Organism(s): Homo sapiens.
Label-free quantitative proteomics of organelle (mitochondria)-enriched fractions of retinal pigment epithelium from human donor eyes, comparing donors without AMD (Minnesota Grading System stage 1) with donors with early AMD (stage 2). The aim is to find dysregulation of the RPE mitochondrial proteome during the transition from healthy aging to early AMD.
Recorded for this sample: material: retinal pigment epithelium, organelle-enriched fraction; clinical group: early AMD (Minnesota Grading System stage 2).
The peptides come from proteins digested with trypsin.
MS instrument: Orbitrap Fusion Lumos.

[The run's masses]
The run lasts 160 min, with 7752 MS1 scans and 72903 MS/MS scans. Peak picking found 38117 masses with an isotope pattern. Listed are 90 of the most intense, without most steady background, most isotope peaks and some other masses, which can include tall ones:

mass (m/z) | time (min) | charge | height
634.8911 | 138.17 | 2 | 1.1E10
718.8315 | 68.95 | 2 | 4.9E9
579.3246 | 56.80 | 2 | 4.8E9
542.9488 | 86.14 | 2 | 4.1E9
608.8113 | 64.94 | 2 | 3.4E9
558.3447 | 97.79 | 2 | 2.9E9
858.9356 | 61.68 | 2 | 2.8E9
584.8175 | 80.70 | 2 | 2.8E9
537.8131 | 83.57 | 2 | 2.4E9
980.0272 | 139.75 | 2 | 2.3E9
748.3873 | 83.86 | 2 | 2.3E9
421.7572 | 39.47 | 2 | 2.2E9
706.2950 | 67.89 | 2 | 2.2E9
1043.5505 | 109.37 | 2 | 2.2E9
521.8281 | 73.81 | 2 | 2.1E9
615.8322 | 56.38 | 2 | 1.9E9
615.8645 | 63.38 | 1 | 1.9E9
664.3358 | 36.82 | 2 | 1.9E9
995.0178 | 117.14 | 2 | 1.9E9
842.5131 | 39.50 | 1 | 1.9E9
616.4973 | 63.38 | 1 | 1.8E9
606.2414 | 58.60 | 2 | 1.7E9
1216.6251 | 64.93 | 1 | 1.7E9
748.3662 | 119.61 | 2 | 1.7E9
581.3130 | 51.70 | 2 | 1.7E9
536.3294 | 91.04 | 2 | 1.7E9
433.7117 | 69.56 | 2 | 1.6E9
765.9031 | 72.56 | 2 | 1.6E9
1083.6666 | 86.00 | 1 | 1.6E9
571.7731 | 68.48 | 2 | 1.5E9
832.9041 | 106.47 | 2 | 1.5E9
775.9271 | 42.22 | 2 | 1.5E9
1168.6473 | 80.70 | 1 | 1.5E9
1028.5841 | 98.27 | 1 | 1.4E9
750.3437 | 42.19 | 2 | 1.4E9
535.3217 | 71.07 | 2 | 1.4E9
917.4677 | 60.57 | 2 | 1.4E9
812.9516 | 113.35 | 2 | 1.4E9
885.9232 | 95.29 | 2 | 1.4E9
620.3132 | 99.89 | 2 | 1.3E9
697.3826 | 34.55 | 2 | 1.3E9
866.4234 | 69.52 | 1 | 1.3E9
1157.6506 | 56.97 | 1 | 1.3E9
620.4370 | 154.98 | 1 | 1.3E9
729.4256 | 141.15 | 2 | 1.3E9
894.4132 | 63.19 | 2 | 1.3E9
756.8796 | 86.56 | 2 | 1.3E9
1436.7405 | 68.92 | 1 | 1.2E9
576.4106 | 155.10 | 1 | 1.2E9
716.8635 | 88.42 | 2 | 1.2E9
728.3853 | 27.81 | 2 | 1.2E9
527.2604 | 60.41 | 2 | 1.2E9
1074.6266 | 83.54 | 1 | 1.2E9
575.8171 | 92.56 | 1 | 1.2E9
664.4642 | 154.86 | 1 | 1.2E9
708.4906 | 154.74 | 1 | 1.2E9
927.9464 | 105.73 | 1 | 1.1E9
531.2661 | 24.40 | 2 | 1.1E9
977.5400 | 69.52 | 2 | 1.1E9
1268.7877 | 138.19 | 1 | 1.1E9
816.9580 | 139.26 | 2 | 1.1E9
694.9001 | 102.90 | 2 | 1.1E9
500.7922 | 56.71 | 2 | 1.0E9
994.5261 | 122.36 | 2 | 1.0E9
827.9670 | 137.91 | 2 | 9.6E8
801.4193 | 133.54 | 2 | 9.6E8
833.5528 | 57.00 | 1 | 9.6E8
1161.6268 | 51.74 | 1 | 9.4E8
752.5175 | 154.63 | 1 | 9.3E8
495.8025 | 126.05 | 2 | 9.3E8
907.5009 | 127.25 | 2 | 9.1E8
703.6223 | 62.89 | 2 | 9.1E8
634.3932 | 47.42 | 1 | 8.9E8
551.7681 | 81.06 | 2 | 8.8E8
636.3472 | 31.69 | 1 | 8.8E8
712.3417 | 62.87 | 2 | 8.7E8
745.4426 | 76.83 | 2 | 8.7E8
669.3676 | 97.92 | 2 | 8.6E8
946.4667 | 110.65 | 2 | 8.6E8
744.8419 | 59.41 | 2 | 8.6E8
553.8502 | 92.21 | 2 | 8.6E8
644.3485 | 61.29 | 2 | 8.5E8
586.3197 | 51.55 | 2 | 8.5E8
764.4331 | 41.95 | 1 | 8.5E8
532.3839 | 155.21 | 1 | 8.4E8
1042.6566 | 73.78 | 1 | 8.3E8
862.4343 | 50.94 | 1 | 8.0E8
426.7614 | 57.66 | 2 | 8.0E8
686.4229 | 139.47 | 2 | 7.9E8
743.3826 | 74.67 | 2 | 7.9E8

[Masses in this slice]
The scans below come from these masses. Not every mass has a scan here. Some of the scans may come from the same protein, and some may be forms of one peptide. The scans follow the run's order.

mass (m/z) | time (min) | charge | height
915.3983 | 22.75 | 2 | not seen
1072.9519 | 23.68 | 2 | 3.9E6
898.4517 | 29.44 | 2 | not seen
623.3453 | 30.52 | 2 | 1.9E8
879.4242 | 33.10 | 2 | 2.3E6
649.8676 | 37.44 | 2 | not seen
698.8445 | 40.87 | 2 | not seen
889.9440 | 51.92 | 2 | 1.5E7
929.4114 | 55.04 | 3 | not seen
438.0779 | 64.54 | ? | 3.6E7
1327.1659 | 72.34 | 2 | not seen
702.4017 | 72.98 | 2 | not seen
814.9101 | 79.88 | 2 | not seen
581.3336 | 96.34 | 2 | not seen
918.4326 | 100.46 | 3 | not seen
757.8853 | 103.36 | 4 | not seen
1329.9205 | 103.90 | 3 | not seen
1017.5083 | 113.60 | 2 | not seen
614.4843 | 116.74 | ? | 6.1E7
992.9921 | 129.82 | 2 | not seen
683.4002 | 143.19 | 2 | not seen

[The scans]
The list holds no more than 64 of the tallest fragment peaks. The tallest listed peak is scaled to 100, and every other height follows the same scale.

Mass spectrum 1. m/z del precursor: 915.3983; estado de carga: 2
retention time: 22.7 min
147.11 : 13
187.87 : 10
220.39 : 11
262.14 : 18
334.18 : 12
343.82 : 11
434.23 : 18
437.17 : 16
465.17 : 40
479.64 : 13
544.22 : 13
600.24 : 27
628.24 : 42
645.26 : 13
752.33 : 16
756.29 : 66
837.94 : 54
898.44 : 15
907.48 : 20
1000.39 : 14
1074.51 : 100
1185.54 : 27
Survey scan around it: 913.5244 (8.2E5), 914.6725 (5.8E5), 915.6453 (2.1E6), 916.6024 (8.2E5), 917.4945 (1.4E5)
Match: PDDHYQPGEGTQATADK 90%
Source protein: Inositol 1,4,5-trisphosphate-gated calcium channel ITPR1 (ITPR1, Q14643)
Peak labels: y1 = 147.11 | y2 = 262.14 | y4 = 434.23 | a4 = 437.17 | b4 = 465.17 | DHYQ internal = 544.22 | b5 = 628.24 | b6 = 756.29 | y11 = 1074.51 | y12-17 = 1185.54

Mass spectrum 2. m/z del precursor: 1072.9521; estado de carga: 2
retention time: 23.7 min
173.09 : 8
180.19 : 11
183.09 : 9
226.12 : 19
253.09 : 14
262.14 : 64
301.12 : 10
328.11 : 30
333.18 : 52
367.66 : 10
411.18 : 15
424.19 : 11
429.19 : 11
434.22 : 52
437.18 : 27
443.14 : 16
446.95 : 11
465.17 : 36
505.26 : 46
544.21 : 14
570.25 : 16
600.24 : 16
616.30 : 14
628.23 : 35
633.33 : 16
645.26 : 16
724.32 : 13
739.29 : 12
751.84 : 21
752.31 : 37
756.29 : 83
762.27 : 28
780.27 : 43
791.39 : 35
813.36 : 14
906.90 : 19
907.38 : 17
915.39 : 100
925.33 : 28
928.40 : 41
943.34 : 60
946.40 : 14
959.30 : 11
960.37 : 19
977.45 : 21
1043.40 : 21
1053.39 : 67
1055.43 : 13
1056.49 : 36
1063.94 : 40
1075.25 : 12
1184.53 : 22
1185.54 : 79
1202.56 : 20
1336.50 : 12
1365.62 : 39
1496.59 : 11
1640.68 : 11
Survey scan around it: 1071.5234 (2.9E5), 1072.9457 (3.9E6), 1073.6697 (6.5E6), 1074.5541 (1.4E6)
Relative to scan 1, the neutral mass is about 315.11 Da heavier. The peaks in common include that scan's y2 and y4. Shifted by that mass: that scan's b4 to 780.27 (b7 here), b5 to 943.34 (b8 here).
Match: EADPDDHYQPGEGTQATADK 99%
Source protein: Inositol 1,4,5-trisphosphate-gated calcium channel ITPR1 (ITPR1, Q14643)
Peak labels: a2 = 173.09 | QP internal = 226.12 | DH internal = 253.09 | y2 = 262.14 | DPD internal = 328.11 | y3 = 333.18 | HYQ internal = 429.19 | y4 = 434.22 | DPDD internal = 443.14 | PDDH internal = 465.17 | y5 = 505.26 | DHYQ internal = 544.21 | PGEGTQ internal = 570.25 | y6-17 = 616.30 | PDDHY internal = 628.23 | y6 = 633.33 | y14(2+) = 751.84 | PDDHYQ internal = 756.29 | b7-18 = 762.27 | b7 = 780.27 | y8 = 791.39 | y17-17(2+) = 906.90 | y17(2+) = 915.39 | b8-18 = 925.33 | b8 = 943.34 | y10 = 977.45 | b9-18 = 1053.39 | y11-18 = 1056.49 | parent-18(2+) = 1063.94 | y12-18 = 1184.53 | y12-17 = 1185.54 | y12 = 1202.56 | b12-18 = 1336.50 | y13 = 1365.62

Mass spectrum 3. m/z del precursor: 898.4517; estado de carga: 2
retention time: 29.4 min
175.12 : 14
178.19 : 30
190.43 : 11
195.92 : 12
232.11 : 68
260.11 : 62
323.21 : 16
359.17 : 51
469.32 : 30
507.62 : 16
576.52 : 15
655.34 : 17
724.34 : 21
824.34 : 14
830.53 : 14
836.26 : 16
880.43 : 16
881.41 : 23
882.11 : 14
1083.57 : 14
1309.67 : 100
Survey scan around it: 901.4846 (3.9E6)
Match: C[+57.0215]VVQPETGDLNNPPKK 90%
Source protein: Inositol 1,4,5-trisphosphate-gated calcium channel ITPR1 (ITPR1, Q14643)
Peak labels: a2 = 232.11 | b2 = 260.11 | PPK internal = 323.21 | b3 = 359.17 | y4 = 469.32 | y12(2+) = 655.34 | y10 = 1083.57 | y12 = 1309.67

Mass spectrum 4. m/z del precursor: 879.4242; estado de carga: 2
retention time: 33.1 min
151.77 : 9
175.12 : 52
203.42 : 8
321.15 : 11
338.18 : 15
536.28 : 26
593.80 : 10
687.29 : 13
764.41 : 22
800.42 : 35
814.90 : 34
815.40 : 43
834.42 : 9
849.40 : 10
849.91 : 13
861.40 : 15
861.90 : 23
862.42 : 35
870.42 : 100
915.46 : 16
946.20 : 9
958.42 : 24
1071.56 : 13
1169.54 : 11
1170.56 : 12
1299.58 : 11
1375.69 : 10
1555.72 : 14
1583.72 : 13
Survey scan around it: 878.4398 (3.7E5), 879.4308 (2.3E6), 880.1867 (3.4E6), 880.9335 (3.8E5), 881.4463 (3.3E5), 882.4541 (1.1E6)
Match: EGQKEDRDVLSYYR 99%
Source protein: Inositol 1,4,5-trisphosphate-gated calcium channel ITPR1 (ITPR1, Q14643)
Peak labels: y1 = 175.12 | y2-17 = 321.15 | y2 = 338.18 | y8(2+) = 536.28 | y9(2+) = 593.80 | b6 = 687.29 | y6 = 800.42 | y13(2+) = 814.90 | y13(2+)+i = 815.40 | parent-18(2+) = 870.42 | y7 = 915.46 | b8 = 958.42 | y8 = 1071.56 | y9-17 = 1169.54 | b10 = 1170.56 | b13 = 1583.72

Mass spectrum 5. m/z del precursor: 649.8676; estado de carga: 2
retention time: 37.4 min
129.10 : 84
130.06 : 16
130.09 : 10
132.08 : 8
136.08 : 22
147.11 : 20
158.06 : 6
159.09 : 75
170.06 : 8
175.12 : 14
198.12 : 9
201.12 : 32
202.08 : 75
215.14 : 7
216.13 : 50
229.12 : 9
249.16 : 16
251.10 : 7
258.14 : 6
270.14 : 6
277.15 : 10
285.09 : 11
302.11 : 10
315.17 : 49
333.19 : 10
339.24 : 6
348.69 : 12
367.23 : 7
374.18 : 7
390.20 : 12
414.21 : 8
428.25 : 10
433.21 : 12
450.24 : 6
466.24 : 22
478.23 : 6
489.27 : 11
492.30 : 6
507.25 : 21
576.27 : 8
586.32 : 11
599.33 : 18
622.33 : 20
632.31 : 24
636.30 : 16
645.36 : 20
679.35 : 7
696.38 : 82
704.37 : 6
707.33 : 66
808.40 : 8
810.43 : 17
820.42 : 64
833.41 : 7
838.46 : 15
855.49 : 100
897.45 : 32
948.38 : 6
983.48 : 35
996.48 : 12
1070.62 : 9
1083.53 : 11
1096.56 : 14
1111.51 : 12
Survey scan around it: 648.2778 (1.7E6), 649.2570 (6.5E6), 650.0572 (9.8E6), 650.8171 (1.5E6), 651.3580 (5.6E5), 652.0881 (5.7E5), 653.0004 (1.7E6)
Match: DLSKPIGVVNEK 99%
Source protein: Neurobeachin-like protein 1 (NBEAL1, Q6ZS30)
Peak labels: y1-18 = 129.10 | y1-17 = 130.09 | y1 = 147.11 | a2 = 201.12 | b2 = 229.12 | y2-18 = 258.14 | y3 = 390.20 | y8(2+) = 428.25 | y4 = 489.27 | y9(2+) = 492.30 | y6 = 645.36 | y8-17 = 838.46 | y8 = 855.49 | y10 = 1070.62
Likely co-fragmented peptide: WDYEKNEWK (2+), giving b2 = 302.11 | y2 = 333.19 | y4 = 576.27 | y5 = 704.37 | y6 = 833.41 | y7 = 996.48 | y8 = 1111.51

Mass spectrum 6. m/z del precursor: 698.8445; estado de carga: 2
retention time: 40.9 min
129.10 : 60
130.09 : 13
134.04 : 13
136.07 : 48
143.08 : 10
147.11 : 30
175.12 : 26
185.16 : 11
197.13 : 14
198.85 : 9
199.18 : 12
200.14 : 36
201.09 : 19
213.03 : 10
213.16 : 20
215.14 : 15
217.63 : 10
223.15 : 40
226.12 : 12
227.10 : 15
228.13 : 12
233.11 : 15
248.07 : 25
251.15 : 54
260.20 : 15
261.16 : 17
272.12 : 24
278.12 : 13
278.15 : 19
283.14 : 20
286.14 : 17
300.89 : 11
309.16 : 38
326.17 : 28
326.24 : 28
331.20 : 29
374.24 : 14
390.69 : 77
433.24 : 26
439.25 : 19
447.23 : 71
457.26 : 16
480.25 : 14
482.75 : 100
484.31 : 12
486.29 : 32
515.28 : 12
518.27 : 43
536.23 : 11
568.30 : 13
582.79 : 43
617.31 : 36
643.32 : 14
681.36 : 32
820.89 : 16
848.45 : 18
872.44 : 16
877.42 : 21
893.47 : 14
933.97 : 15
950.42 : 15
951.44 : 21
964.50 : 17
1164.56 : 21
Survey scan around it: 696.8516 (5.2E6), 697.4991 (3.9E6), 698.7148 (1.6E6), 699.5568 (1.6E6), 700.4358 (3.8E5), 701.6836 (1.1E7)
Match: HLATGHYLAAEVD 99%
Source protein: Inositol 1,4,5-trisphosphate-gated calcium channel ITPR1 (ITPR1, Q14643)
Peak labels: y1 = 134.04 | Imm-Y = 136.07 | AA internal = 143.08 | AE internal = 201.09 | a2 = 223.15 | y2 = 233.11 | b2 = 251.15 | AAE internal = 272.12 | b6(2+) = 309.16 | b7(2+) = 390.69 | b8(2+) = 447.23 | b5 = 480.25 | b9(2+) = 482.75 | b10(2+) = 518.27 | b11(2+) = 582.79 | b6 = 617.31 | b8 = 893.47 | b9 = 964.50

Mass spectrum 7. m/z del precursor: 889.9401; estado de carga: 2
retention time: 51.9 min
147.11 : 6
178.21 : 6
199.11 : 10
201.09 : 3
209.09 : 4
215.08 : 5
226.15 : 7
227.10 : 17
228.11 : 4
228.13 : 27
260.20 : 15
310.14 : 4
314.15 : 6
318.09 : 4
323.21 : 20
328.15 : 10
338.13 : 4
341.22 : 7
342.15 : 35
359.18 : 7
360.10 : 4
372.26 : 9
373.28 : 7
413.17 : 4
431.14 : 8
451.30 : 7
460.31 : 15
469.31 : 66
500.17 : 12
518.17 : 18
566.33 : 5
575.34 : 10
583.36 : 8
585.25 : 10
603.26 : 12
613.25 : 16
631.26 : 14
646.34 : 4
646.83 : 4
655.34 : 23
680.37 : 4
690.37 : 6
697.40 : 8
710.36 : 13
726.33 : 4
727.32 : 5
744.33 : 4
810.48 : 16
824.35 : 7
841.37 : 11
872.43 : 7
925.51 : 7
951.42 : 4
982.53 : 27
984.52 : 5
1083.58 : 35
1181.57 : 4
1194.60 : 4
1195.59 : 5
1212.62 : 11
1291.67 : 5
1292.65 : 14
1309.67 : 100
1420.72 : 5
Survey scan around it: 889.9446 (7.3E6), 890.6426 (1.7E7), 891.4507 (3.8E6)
Against scan 3, the neutral mass is about 17.02 Da lighter. The peaks in common include that scan's y4, y10, y12 and y12(2+). Moved by the same mass: that scan's b3 to 342.15.
Match: C[+39.9949]VVQPETGDLNNPPKK 70%
Source protein: Inositol 1,4,5-trisphosphate-gated calcium channel ITPR1 (ITPR1, Q14643), if the peptide is right
Peak labels: y1 = 147.11 | PE-28 internal = 199.11 | PE-18 internal = 209.09 | a2 = 215.08 | PK internal = 226.15 | PE internal = 227.10 | PE internal+i = 228.11 | VQ internal = 228.13 | PET-18 internal = 310.14 | a3 = 314.15 | PPK internal = 323.21 | PET internal = 328.15 | b3 = 342.15 | y3 = 372.26 | y4-18 = 451.30 | y4 = 469.31 | y5-17 = 566.33 | y5 = 583.36 | y12-18(2+) = 646.34 | y12-17(2+) = 646.83 | y12(2+) = 655.34 | y6-17 = 680.37 | y6 = 697.40 | y13-18(2+) = 710.36 | y7 = 810.48 | y8 = 925.51 | y9 = 982.53 | y10 = 1083.58 | y11-18 = 1194.60 | y11-17 = 1195.59 | y11 = 1212.62 | y12-18 = 1291.67 | y12-17 = 1292.65 | y12 = 1309.67

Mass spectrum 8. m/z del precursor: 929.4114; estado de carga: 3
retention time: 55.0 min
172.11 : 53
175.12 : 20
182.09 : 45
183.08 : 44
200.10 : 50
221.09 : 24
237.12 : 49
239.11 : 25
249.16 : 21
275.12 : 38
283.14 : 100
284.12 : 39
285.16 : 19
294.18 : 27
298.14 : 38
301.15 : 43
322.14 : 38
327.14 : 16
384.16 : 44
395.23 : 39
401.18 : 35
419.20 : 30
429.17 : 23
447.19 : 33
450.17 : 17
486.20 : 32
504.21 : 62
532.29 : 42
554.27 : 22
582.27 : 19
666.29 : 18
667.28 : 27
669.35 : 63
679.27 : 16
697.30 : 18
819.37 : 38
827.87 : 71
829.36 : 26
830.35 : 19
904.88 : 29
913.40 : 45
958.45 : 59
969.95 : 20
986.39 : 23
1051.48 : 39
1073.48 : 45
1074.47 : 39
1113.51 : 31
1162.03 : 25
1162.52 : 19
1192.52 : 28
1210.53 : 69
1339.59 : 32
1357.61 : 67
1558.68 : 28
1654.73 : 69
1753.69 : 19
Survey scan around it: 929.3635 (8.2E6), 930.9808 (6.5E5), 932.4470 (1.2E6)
Match: not identified
Part of the spectrum fits: QATYGYYLGNPAEFHDSSDHHTFK (3+), giving b2 = 200.10 | y2 = 294.18 | b3 = 301.15 | y3 = 395.23 | y4 = 532.29 | y5 = 669.35 | y14 = 1654.73

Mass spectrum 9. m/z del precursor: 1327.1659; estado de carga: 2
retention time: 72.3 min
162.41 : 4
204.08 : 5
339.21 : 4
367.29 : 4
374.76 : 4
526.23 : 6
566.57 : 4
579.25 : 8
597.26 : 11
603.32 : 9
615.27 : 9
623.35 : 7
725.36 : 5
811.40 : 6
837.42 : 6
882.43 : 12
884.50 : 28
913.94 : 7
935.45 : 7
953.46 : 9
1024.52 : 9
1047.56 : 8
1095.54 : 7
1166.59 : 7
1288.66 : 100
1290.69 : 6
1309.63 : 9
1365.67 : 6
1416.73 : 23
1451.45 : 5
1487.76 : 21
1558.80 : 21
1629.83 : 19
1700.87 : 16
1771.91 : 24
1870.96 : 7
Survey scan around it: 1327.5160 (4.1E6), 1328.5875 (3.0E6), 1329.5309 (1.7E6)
Match: ASGPSGSAPAVAAAAAQPGSYPALSAQAAR 90%
Source protein: Acetyl-coenzyme A synthetase 2-like, mitochondrial (ACSS1, Q9NUB1)
Peak labels: APAV internal = 339.21 | b7-18 = 526.23 | b8-18 = 597.26 | y6 = 603.32 | b8 = 615.27 | b11 = 882.43 | y9 = 884.50 | b12-18 = 935.45 | b12 = 953.46 | b13 = 1024.52 | y10 = 1047.56 | b14 = 1095.54 | b15 = 1166.59 | y13 = 1288.66 | b17 = 1365.67 | y14 = 1416.73 | y15 = 1487.76 | y16 = 1558.80 | y17 = 1629.83 | y18 = 1700.87 | y19 = 1771.91 | y20 = 1870.96

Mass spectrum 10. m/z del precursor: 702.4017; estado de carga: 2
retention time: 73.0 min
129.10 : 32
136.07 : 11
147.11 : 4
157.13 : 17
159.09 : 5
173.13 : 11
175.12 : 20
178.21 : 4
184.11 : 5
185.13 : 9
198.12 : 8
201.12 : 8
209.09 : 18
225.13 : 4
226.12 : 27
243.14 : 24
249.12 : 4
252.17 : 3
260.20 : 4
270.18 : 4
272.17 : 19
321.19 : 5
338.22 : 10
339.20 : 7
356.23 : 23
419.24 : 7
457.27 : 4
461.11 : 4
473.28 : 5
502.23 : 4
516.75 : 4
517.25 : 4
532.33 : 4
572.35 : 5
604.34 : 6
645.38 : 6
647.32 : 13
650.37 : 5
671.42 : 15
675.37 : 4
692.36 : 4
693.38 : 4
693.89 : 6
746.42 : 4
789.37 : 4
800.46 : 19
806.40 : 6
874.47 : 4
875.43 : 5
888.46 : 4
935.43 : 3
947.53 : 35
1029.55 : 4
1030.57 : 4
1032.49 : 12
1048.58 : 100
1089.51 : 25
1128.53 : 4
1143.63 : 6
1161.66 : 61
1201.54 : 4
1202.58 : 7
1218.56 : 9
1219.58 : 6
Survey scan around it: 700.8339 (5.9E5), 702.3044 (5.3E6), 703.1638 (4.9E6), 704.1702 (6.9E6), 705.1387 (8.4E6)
Match: NKLTFEVVNLAR 99%
Source protein: Inositol 1,4,5-trisphosphate-gated calcium channel ITPR1 (ITPR1, Q14643)
Peak labels: LA-28 internal = 157.13 | y1 = 175.12 | LA internal = 185.13 | b2-18 = 225.13 | b2-17 = 226.12 | b2 = 243.14 | TF internal = 249.12 | b3-18 = 338.22 | b3-17 = 339.20 | b3 = 356.23 | b4 = 457.27 | y4 = 473.28 | y5 = 572.35 | b5 = 604.34 | y11(2+) = 645.38 | y6 = 671.42 | parent-17(2+) = 693.89 | y7 = 800.46 | y8 = 947.53 | y9-18 = 1030.57 | y9 = 1048.58 | y10-18 = 1143.63 | y10 = 1161.66

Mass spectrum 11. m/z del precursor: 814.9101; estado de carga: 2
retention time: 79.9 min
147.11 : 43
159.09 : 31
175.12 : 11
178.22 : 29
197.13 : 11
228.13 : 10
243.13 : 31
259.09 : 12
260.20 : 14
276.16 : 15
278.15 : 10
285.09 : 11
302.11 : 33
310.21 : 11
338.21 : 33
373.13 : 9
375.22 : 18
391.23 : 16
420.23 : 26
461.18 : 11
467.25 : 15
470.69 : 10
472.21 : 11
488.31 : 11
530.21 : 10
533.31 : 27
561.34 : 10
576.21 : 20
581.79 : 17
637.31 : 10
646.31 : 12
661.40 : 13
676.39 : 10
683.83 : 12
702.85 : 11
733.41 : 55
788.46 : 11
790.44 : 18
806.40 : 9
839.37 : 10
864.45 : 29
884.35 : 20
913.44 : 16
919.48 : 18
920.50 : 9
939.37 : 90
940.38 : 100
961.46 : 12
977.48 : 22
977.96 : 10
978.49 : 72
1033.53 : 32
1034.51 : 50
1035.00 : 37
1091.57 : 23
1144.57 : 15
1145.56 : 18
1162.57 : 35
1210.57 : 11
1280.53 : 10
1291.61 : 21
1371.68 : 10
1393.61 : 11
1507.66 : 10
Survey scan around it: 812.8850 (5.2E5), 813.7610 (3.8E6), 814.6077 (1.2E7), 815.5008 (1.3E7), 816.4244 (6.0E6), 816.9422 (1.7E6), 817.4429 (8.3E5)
Match: [-17.0265]-QLLEENEEKLC[+57.0215]IK 99%
Source protein: Inositol 1,4,5-trisphosphate-gated calcium channel ITPR1 (ITPR1, Q14643)
Peak labels: y1 = 147.11 | a2 = 197.13 | y2 = 260.20 | a3 = 310.21 | b3 = 338.21 | EEN internal = 373.13 | y3 = 420.23 | b4 = 467.25 | y4 = 533.31 | y9(2+) = 581.79 | y10-18(2+) = 637.31 | y10(2+) = 646.31 | y5 = 661.40 | y11(2+) = 702.85 | y6 = 790.44 | parent-17(2+) = 806.40 | b7 = 839.37 | y7 = 919.48 | y8 = 1033.53 | y9-18 = 1144.57 | y9-17 = 1145.56 | y9 = 1162.57 | y10 = 1291.61

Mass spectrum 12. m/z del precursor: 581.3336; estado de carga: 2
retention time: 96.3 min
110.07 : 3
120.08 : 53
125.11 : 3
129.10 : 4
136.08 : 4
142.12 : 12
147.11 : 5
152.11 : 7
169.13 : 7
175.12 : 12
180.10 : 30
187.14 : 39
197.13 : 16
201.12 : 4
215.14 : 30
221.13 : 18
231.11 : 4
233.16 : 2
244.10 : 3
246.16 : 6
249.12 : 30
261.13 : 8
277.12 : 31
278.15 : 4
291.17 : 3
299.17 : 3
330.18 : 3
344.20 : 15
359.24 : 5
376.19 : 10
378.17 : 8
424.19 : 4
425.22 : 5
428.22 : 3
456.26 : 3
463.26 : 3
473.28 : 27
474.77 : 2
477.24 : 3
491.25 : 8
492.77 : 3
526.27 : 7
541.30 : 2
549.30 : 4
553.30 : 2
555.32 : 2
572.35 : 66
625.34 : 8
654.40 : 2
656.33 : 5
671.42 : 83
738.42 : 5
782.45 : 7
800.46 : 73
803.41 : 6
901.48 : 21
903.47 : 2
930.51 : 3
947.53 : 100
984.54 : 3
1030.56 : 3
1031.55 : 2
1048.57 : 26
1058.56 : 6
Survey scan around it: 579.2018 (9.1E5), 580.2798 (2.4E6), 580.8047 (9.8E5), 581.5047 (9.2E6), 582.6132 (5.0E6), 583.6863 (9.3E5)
Relative to scan 10, this peptide measures about 242.14 Da lighter. Shared peaks include scan 10's y1, y4, y5, y6, y7, y8 and y9. Shifted by that mass: that scan's b4 to 215.14 (b2 here).
Match: LTFEVVNLAR 99%
Source protein: Inositol 1,4,5-trisphosphate-gated calcium channel ITPR1 (ITPR1, Q14643)
Peak labels: Imm-F = 120.08 | y1 = 175.12 | a2 = 187.14 | b2-18 = 197.13 | b2 = 215.14 | TF-28 internal = 221.13 | TF-18 internal = 231.11 | y2 = 246.16 | TF internal = 249.12 | FE internal = 277.12 | NLA internal = 299.17 | b3-18 = 344.20 | y3 = 359.24 | FEV internal = 376.19 | TFE internal = 378.17 | y4-17 = 456.26 | a4 = 463.26 | y4 = 473.28 | TFEV internal = 477.24 | b4 = 491.25 | y5-17 = 555.32 | y5 = 572.35 | y6-17 = 654.40 | y6 = 671.42 | y7-18 = 782.45 | y7 = 800.46 | y8-17 = 930.51 | y8 = 947.53 | y9-18 = 1030.56 | y9-17 = 1031.55 | y9 = 1048.57
Likely co-fragmented peptide: LM[+15.9949]YIVTFMK (2+), giving y1 = 147.11 | b2 = 261.13 | y2 = 278.15 | b3 = 424.19 | y3 = 425.22 | y4 = 526.27 | y5 = 625.34 | y6 = 738.42 | y7 = 901.48

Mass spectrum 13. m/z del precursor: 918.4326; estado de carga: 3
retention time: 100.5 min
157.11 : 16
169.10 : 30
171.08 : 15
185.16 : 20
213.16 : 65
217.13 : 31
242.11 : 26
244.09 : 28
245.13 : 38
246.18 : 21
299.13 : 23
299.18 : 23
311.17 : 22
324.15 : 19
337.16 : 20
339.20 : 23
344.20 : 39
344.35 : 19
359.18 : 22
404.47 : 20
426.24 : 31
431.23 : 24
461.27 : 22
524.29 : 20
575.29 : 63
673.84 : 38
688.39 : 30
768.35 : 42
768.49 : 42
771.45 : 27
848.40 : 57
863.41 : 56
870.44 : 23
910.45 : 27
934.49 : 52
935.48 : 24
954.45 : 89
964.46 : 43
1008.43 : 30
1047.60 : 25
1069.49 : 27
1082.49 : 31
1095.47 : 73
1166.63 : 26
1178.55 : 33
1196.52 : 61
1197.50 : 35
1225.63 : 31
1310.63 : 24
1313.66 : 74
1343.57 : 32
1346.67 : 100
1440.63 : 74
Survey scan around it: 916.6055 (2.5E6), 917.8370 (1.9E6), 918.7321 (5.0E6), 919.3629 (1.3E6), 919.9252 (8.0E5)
Match: VSAPLRFPAMNEPFTSC[+57.0215]C[+57.0215]IGSAGQR 90%
Source protein: Neurobeachin-like protein 1 (NBEAL1, Q6ZS30)
Peak labels: b2-18 = 169.10 | b8-17(2+) = 426.24 | y4 = 431.23 | b9-18(2+) = 461.27 | y6 = 575.29 | b7 = 771.45 | y8 = 848.40 | y9 = 1008.43 | y10 = 1095.47 | b11-18 = 1166.63 | y11 = 1196.52 | b12 = 1313.66 | y12 = 1343.57 | y13 = 1440.63

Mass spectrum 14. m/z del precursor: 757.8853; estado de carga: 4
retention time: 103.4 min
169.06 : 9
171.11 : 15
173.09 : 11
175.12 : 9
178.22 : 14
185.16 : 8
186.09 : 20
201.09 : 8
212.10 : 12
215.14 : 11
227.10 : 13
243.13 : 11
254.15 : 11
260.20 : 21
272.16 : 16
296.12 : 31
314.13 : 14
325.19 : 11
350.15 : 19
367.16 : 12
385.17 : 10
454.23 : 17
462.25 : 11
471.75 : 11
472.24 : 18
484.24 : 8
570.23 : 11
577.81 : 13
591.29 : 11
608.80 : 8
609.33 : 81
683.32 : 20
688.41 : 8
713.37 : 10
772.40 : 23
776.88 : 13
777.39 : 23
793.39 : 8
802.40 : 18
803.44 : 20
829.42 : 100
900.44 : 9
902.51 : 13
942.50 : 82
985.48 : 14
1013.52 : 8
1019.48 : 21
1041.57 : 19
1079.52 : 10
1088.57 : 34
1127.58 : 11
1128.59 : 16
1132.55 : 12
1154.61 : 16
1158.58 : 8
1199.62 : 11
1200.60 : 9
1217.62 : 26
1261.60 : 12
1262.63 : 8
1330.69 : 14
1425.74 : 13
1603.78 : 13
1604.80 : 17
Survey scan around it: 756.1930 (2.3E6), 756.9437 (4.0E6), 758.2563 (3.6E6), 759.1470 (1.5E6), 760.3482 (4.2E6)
Match: LGTAEIEDAIADHPAVPESAVIGYPHDIK 90%
Source protein: Acetyl-coenzyme A synthetase 2-like, mitochondrial (ACSS1, Q9NUB1)
Peak labels: b2 = 171.11 | TA internal = 173.09 | AE internal = 201.09 | EI-28 internal = 215.14 | PE internal = 227.10 | EI internal = 243.13 | b3-18 = 254.15 | y2 = 260.20 | b3 = 272.16 | PES-18 internal = 296.12 | PES internal = 314.13 | b4-18 = 325.19 | DHP internal = 350.15 | PESA internal = 385.17 | b5-18 = 454.23 | y8(2+) = 471.75 | b5 = 472.24 | PESAV internal = 484.24 | y5 = 609.33 | y13(2+) = 713.37 | y6 = 772.40 | b16-18(2+) = 793.39 | b16(2+) = 802.40 | y7 = 829.42 | b9 = 900.44 | y8 = 942.50 | b20-18(2+) = 985.48 | b10 = 1013.52 | y9 = 1041.57 | y11 = 1199.62 | y13 = 1425.74 | b16 = 1603.78

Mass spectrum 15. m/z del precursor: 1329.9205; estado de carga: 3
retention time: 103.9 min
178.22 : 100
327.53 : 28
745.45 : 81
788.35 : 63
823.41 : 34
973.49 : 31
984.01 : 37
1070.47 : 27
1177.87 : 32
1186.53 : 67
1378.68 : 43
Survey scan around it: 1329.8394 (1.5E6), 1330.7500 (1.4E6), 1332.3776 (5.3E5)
Match: HLATGHYLAAEVDPDFEEEC[+57.0215]LEFQPSVDPDQDASR 60%
Source protein: Inositol 1,4,5-trisphosphate-gated calcium channel ITPR1 (ITPR1, Q14643), if the peptide is right
Peak labels: y7 = 788.35 | y11 = 1186.53 | b13 = 1378.68

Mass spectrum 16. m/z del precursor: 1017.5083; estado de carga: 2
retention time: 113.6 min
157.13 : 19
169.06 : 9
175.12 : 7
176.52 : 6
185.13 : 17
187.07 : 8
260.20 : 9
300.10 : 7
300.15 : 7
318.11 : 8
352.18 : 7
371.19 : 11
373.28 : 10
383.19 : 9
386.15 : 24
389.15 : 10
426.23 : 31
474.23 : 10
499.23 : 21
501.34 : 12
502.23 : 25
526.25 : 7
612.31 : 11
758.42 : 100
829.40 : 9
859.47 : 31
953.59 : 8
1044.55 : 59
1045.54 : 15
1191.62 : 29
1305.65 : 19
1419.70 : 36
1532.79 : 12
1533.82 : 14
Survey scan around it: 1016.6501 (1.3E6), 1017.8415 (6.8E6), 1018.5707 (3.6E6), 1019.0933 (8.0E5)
Match: ALEGMINNFGQTPC[+57.0215]QLLK 99%
Source protein: Neurobeachin-like protein 1 (NBEAL1, Q6ZS30)
Peak labels: a2 = 157.13 | EG-18 internal = 169.06 | b2 = 185.13 | EG internal = 187.07 | y2 = 260.20 | LEG internal = 300.15 | b4 = 371.19 | y3 = 373.28 | PC[+57.0215]Q internal = 386.15 | a5 = 474.23 | PC[+57.0215]QL internal = 499.23 | y4 = 501.34 | b5 = 502.23 | PC[+57.0215]QLL internal = 612.31 | y6 = 758.42 | y7 = 859.47 | y9 = 1044.55 | y10 = 1191.62 | y11 = 1305.65 | y12 = 1419.70 | y13 = 1532.79

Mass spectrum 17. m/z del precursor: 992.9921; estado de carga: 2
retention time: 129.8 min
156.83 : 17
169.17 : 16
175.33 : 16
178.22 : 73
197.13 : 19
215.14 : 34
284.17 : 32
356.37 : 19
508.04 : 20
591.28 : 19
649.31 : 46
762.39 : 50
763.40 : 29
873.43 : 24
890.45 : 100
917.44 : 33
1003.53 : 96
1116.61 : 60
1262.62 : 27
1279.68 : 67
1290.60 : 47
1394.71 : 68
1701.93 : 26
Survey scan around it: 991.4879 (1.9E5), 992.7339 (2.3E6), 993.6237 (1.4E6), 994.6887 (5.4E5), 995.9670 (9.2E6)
Match: EISNFDYLIQINTMAGR 90%
Source protein: Neurobeachin-like protein 1 (NBEAL1, Q6ZS30)
Peak labels: a2 = 215.14 | b5 = 591.28 | y6 = 649.31 | y7 = 762.39 | y8-17 = 873.43 | y8 = 890.45 | y9 = 1003.53 | y10 = 1116.61 | y11 = 1279.68 | y12 = 1394.71

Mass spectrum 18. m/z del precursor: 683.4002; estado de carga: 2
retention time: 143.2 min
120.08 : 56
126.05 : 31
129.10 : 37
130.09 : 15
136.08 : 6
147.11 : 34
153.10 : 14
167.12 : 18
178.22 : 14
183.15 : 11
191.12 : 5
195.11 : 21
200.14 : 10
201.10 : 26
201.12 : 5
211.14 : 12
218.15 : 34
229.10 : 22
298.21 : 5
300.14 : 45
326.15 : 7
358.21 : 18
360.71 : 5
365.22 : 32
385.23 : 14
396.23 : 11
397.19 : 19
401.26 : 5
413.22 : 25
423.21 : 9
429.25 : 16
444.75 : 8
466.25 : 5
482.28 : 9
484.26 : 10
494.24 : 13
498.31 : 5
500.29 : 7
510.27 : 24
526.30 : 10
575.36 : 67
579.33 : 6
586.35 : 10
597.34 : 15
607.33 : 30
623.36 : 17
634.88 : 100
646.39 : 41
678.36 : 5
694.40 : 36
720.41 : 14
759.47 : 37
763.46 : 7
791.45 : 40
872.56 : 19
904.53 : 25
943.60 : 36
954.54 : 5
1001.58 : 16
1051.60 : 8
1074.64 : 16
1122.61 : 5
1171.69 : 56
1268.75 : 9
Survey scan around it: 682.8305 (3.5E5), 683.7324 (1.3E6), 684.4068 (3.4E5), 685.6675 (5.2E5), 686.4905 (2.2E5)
Match: PPPMAIIAPLFAK 99%
Source protein: Visual pigment-like receptor peropsin (RRH, O14718)
Peak labels: Imm-F = 120.08 | y1-18 = 129.10 | y1-17 = 130.09 | y1 = 147.11 | a2 = 167.12 | PL-28 internal = 183.15 | b2 = 195.11 | y2-18 = 200.14 | PM-28 internal = 201.10 | y2-17 = 201.12 | PL internal = 211.14 | y2 = 218.15 | PM internal = 229.10 | AII internal = 298.21 | PMA internal = 300.14 | PPM internal = 326.15 | PLF internal = 358.21 | y3 = 365.22 | PPMA internal = 397.19 | PMAI internal = 413.22 | b4 = 423.21 | MAII internal = 429.25 | a5 = 466.25 | b5 = 494.24 | PPMAI internal = 510.27 | PMAII internal = 526.30 | y5 = 575.36 | a6 = 579.33 | y11(2+) = 586.35 | PMAIIA internal = 597.34 | b6 = 607.33 | PPMAII internal = 623.36 | y12(2+) = 634.88 | y6 = 646.39 | b7 = 720.41 | y7 = 759.47 | a8 = 763.46 | b8 = 791.45 | y8 = 872.56 | y9 = 943.60 | b10 = 1001.58 | y10 = 1074.64 | y11 = 1171.69 | y12 = 1268.75

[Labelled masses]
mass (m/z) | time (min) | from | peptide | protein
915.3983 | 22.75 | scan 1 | PDDHYQPGEGTQATADK | ITPR1
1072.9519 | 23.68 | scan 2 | EADPDDHYQPGEGTQATADK | ITPR1
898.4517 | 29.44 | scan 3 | C[+57.0215]VVQPETGDLNNPPKK | ITPR1
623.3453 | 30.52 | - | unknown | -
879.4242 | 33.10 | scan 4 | EGQKEDRDVLSYYR | ITPR1
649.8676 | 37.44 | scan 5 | DLSKPIGVVNEK | NBEAL1
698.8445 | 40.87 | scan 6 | HLATGHYLAAEVD | ITPR1
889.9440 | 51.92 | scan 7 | C[+39.9949]VVQPETGDLNNPPKK (uncertain) | ITPR1, if the peptide is right
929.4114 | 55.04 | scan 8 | unknown | -
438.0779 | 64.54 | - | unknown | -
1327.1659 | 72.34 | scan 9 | ASGPSGSAPAVAAAAAQPGSYPALSAQAAR | ACSS1
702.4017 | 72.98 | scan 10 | NKLTFEVVNLAR | ITPR1
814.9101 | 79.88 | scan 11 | [-17.0265]-QLLEENEEKLC[+57.0215]IK | ITPR1
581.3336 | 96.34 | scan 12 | LTFEVVNLAR | ITPR1
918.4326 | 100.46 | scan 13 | VSAPLRFPAMNEPFTSC[+57.0215]C[+57.0215]IGSAGQR | NBEAL1
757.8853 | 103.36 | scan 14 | LGTAEIEDAIADHPAVPESAVIGYPHDIK | ACSS1
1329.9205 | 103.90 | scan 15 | HLATGHYLAAEVDPDFEEEC[+57.0215]LEFQPSVDPDQDASR (uncertain) | ITPR1, if the peptide is right
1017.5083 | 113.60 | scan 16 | ALEGMINNFGQTPC[+57.0215]QLLK | NBEAL1
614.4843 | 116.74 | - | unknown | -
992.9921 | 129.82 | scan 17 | EISNFDYLIQINTMAGR | NBEAL1
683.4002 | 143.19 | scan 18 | PPPMAIIAPLFAK | RRH

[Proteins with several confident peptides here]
- Scans 1, 2, 3, 4, 6, 10, 11 and 12: 8 peptides of Inositol 1,4,5-trisphosphate-gated calcium channel ITPR1 (ITPR1, Q14643). These scans cover residues 37-52, 307-319, 722-735, 861-872, 1671-1683 and 1941-1960 of its 2758 residues. Scans 7 and 15 may belong here too.
- Scans 5, 13, 16 and 17: 4 peptides of Neurobeachin-like protein 1 (NBEAL1, Q6ZS30). These scans cover residues 694-718, 2011-2027, 2060-2071 and 2261-2278 of its 2694 residues.
- Scans 9 and 14: 2 peptides of Acetyl-coenzyme A synthetase 2-like, mitochondrial (ACSS1, Q9NUB1). These scans cover residues 38-67 and 560-588 of its 689 residues.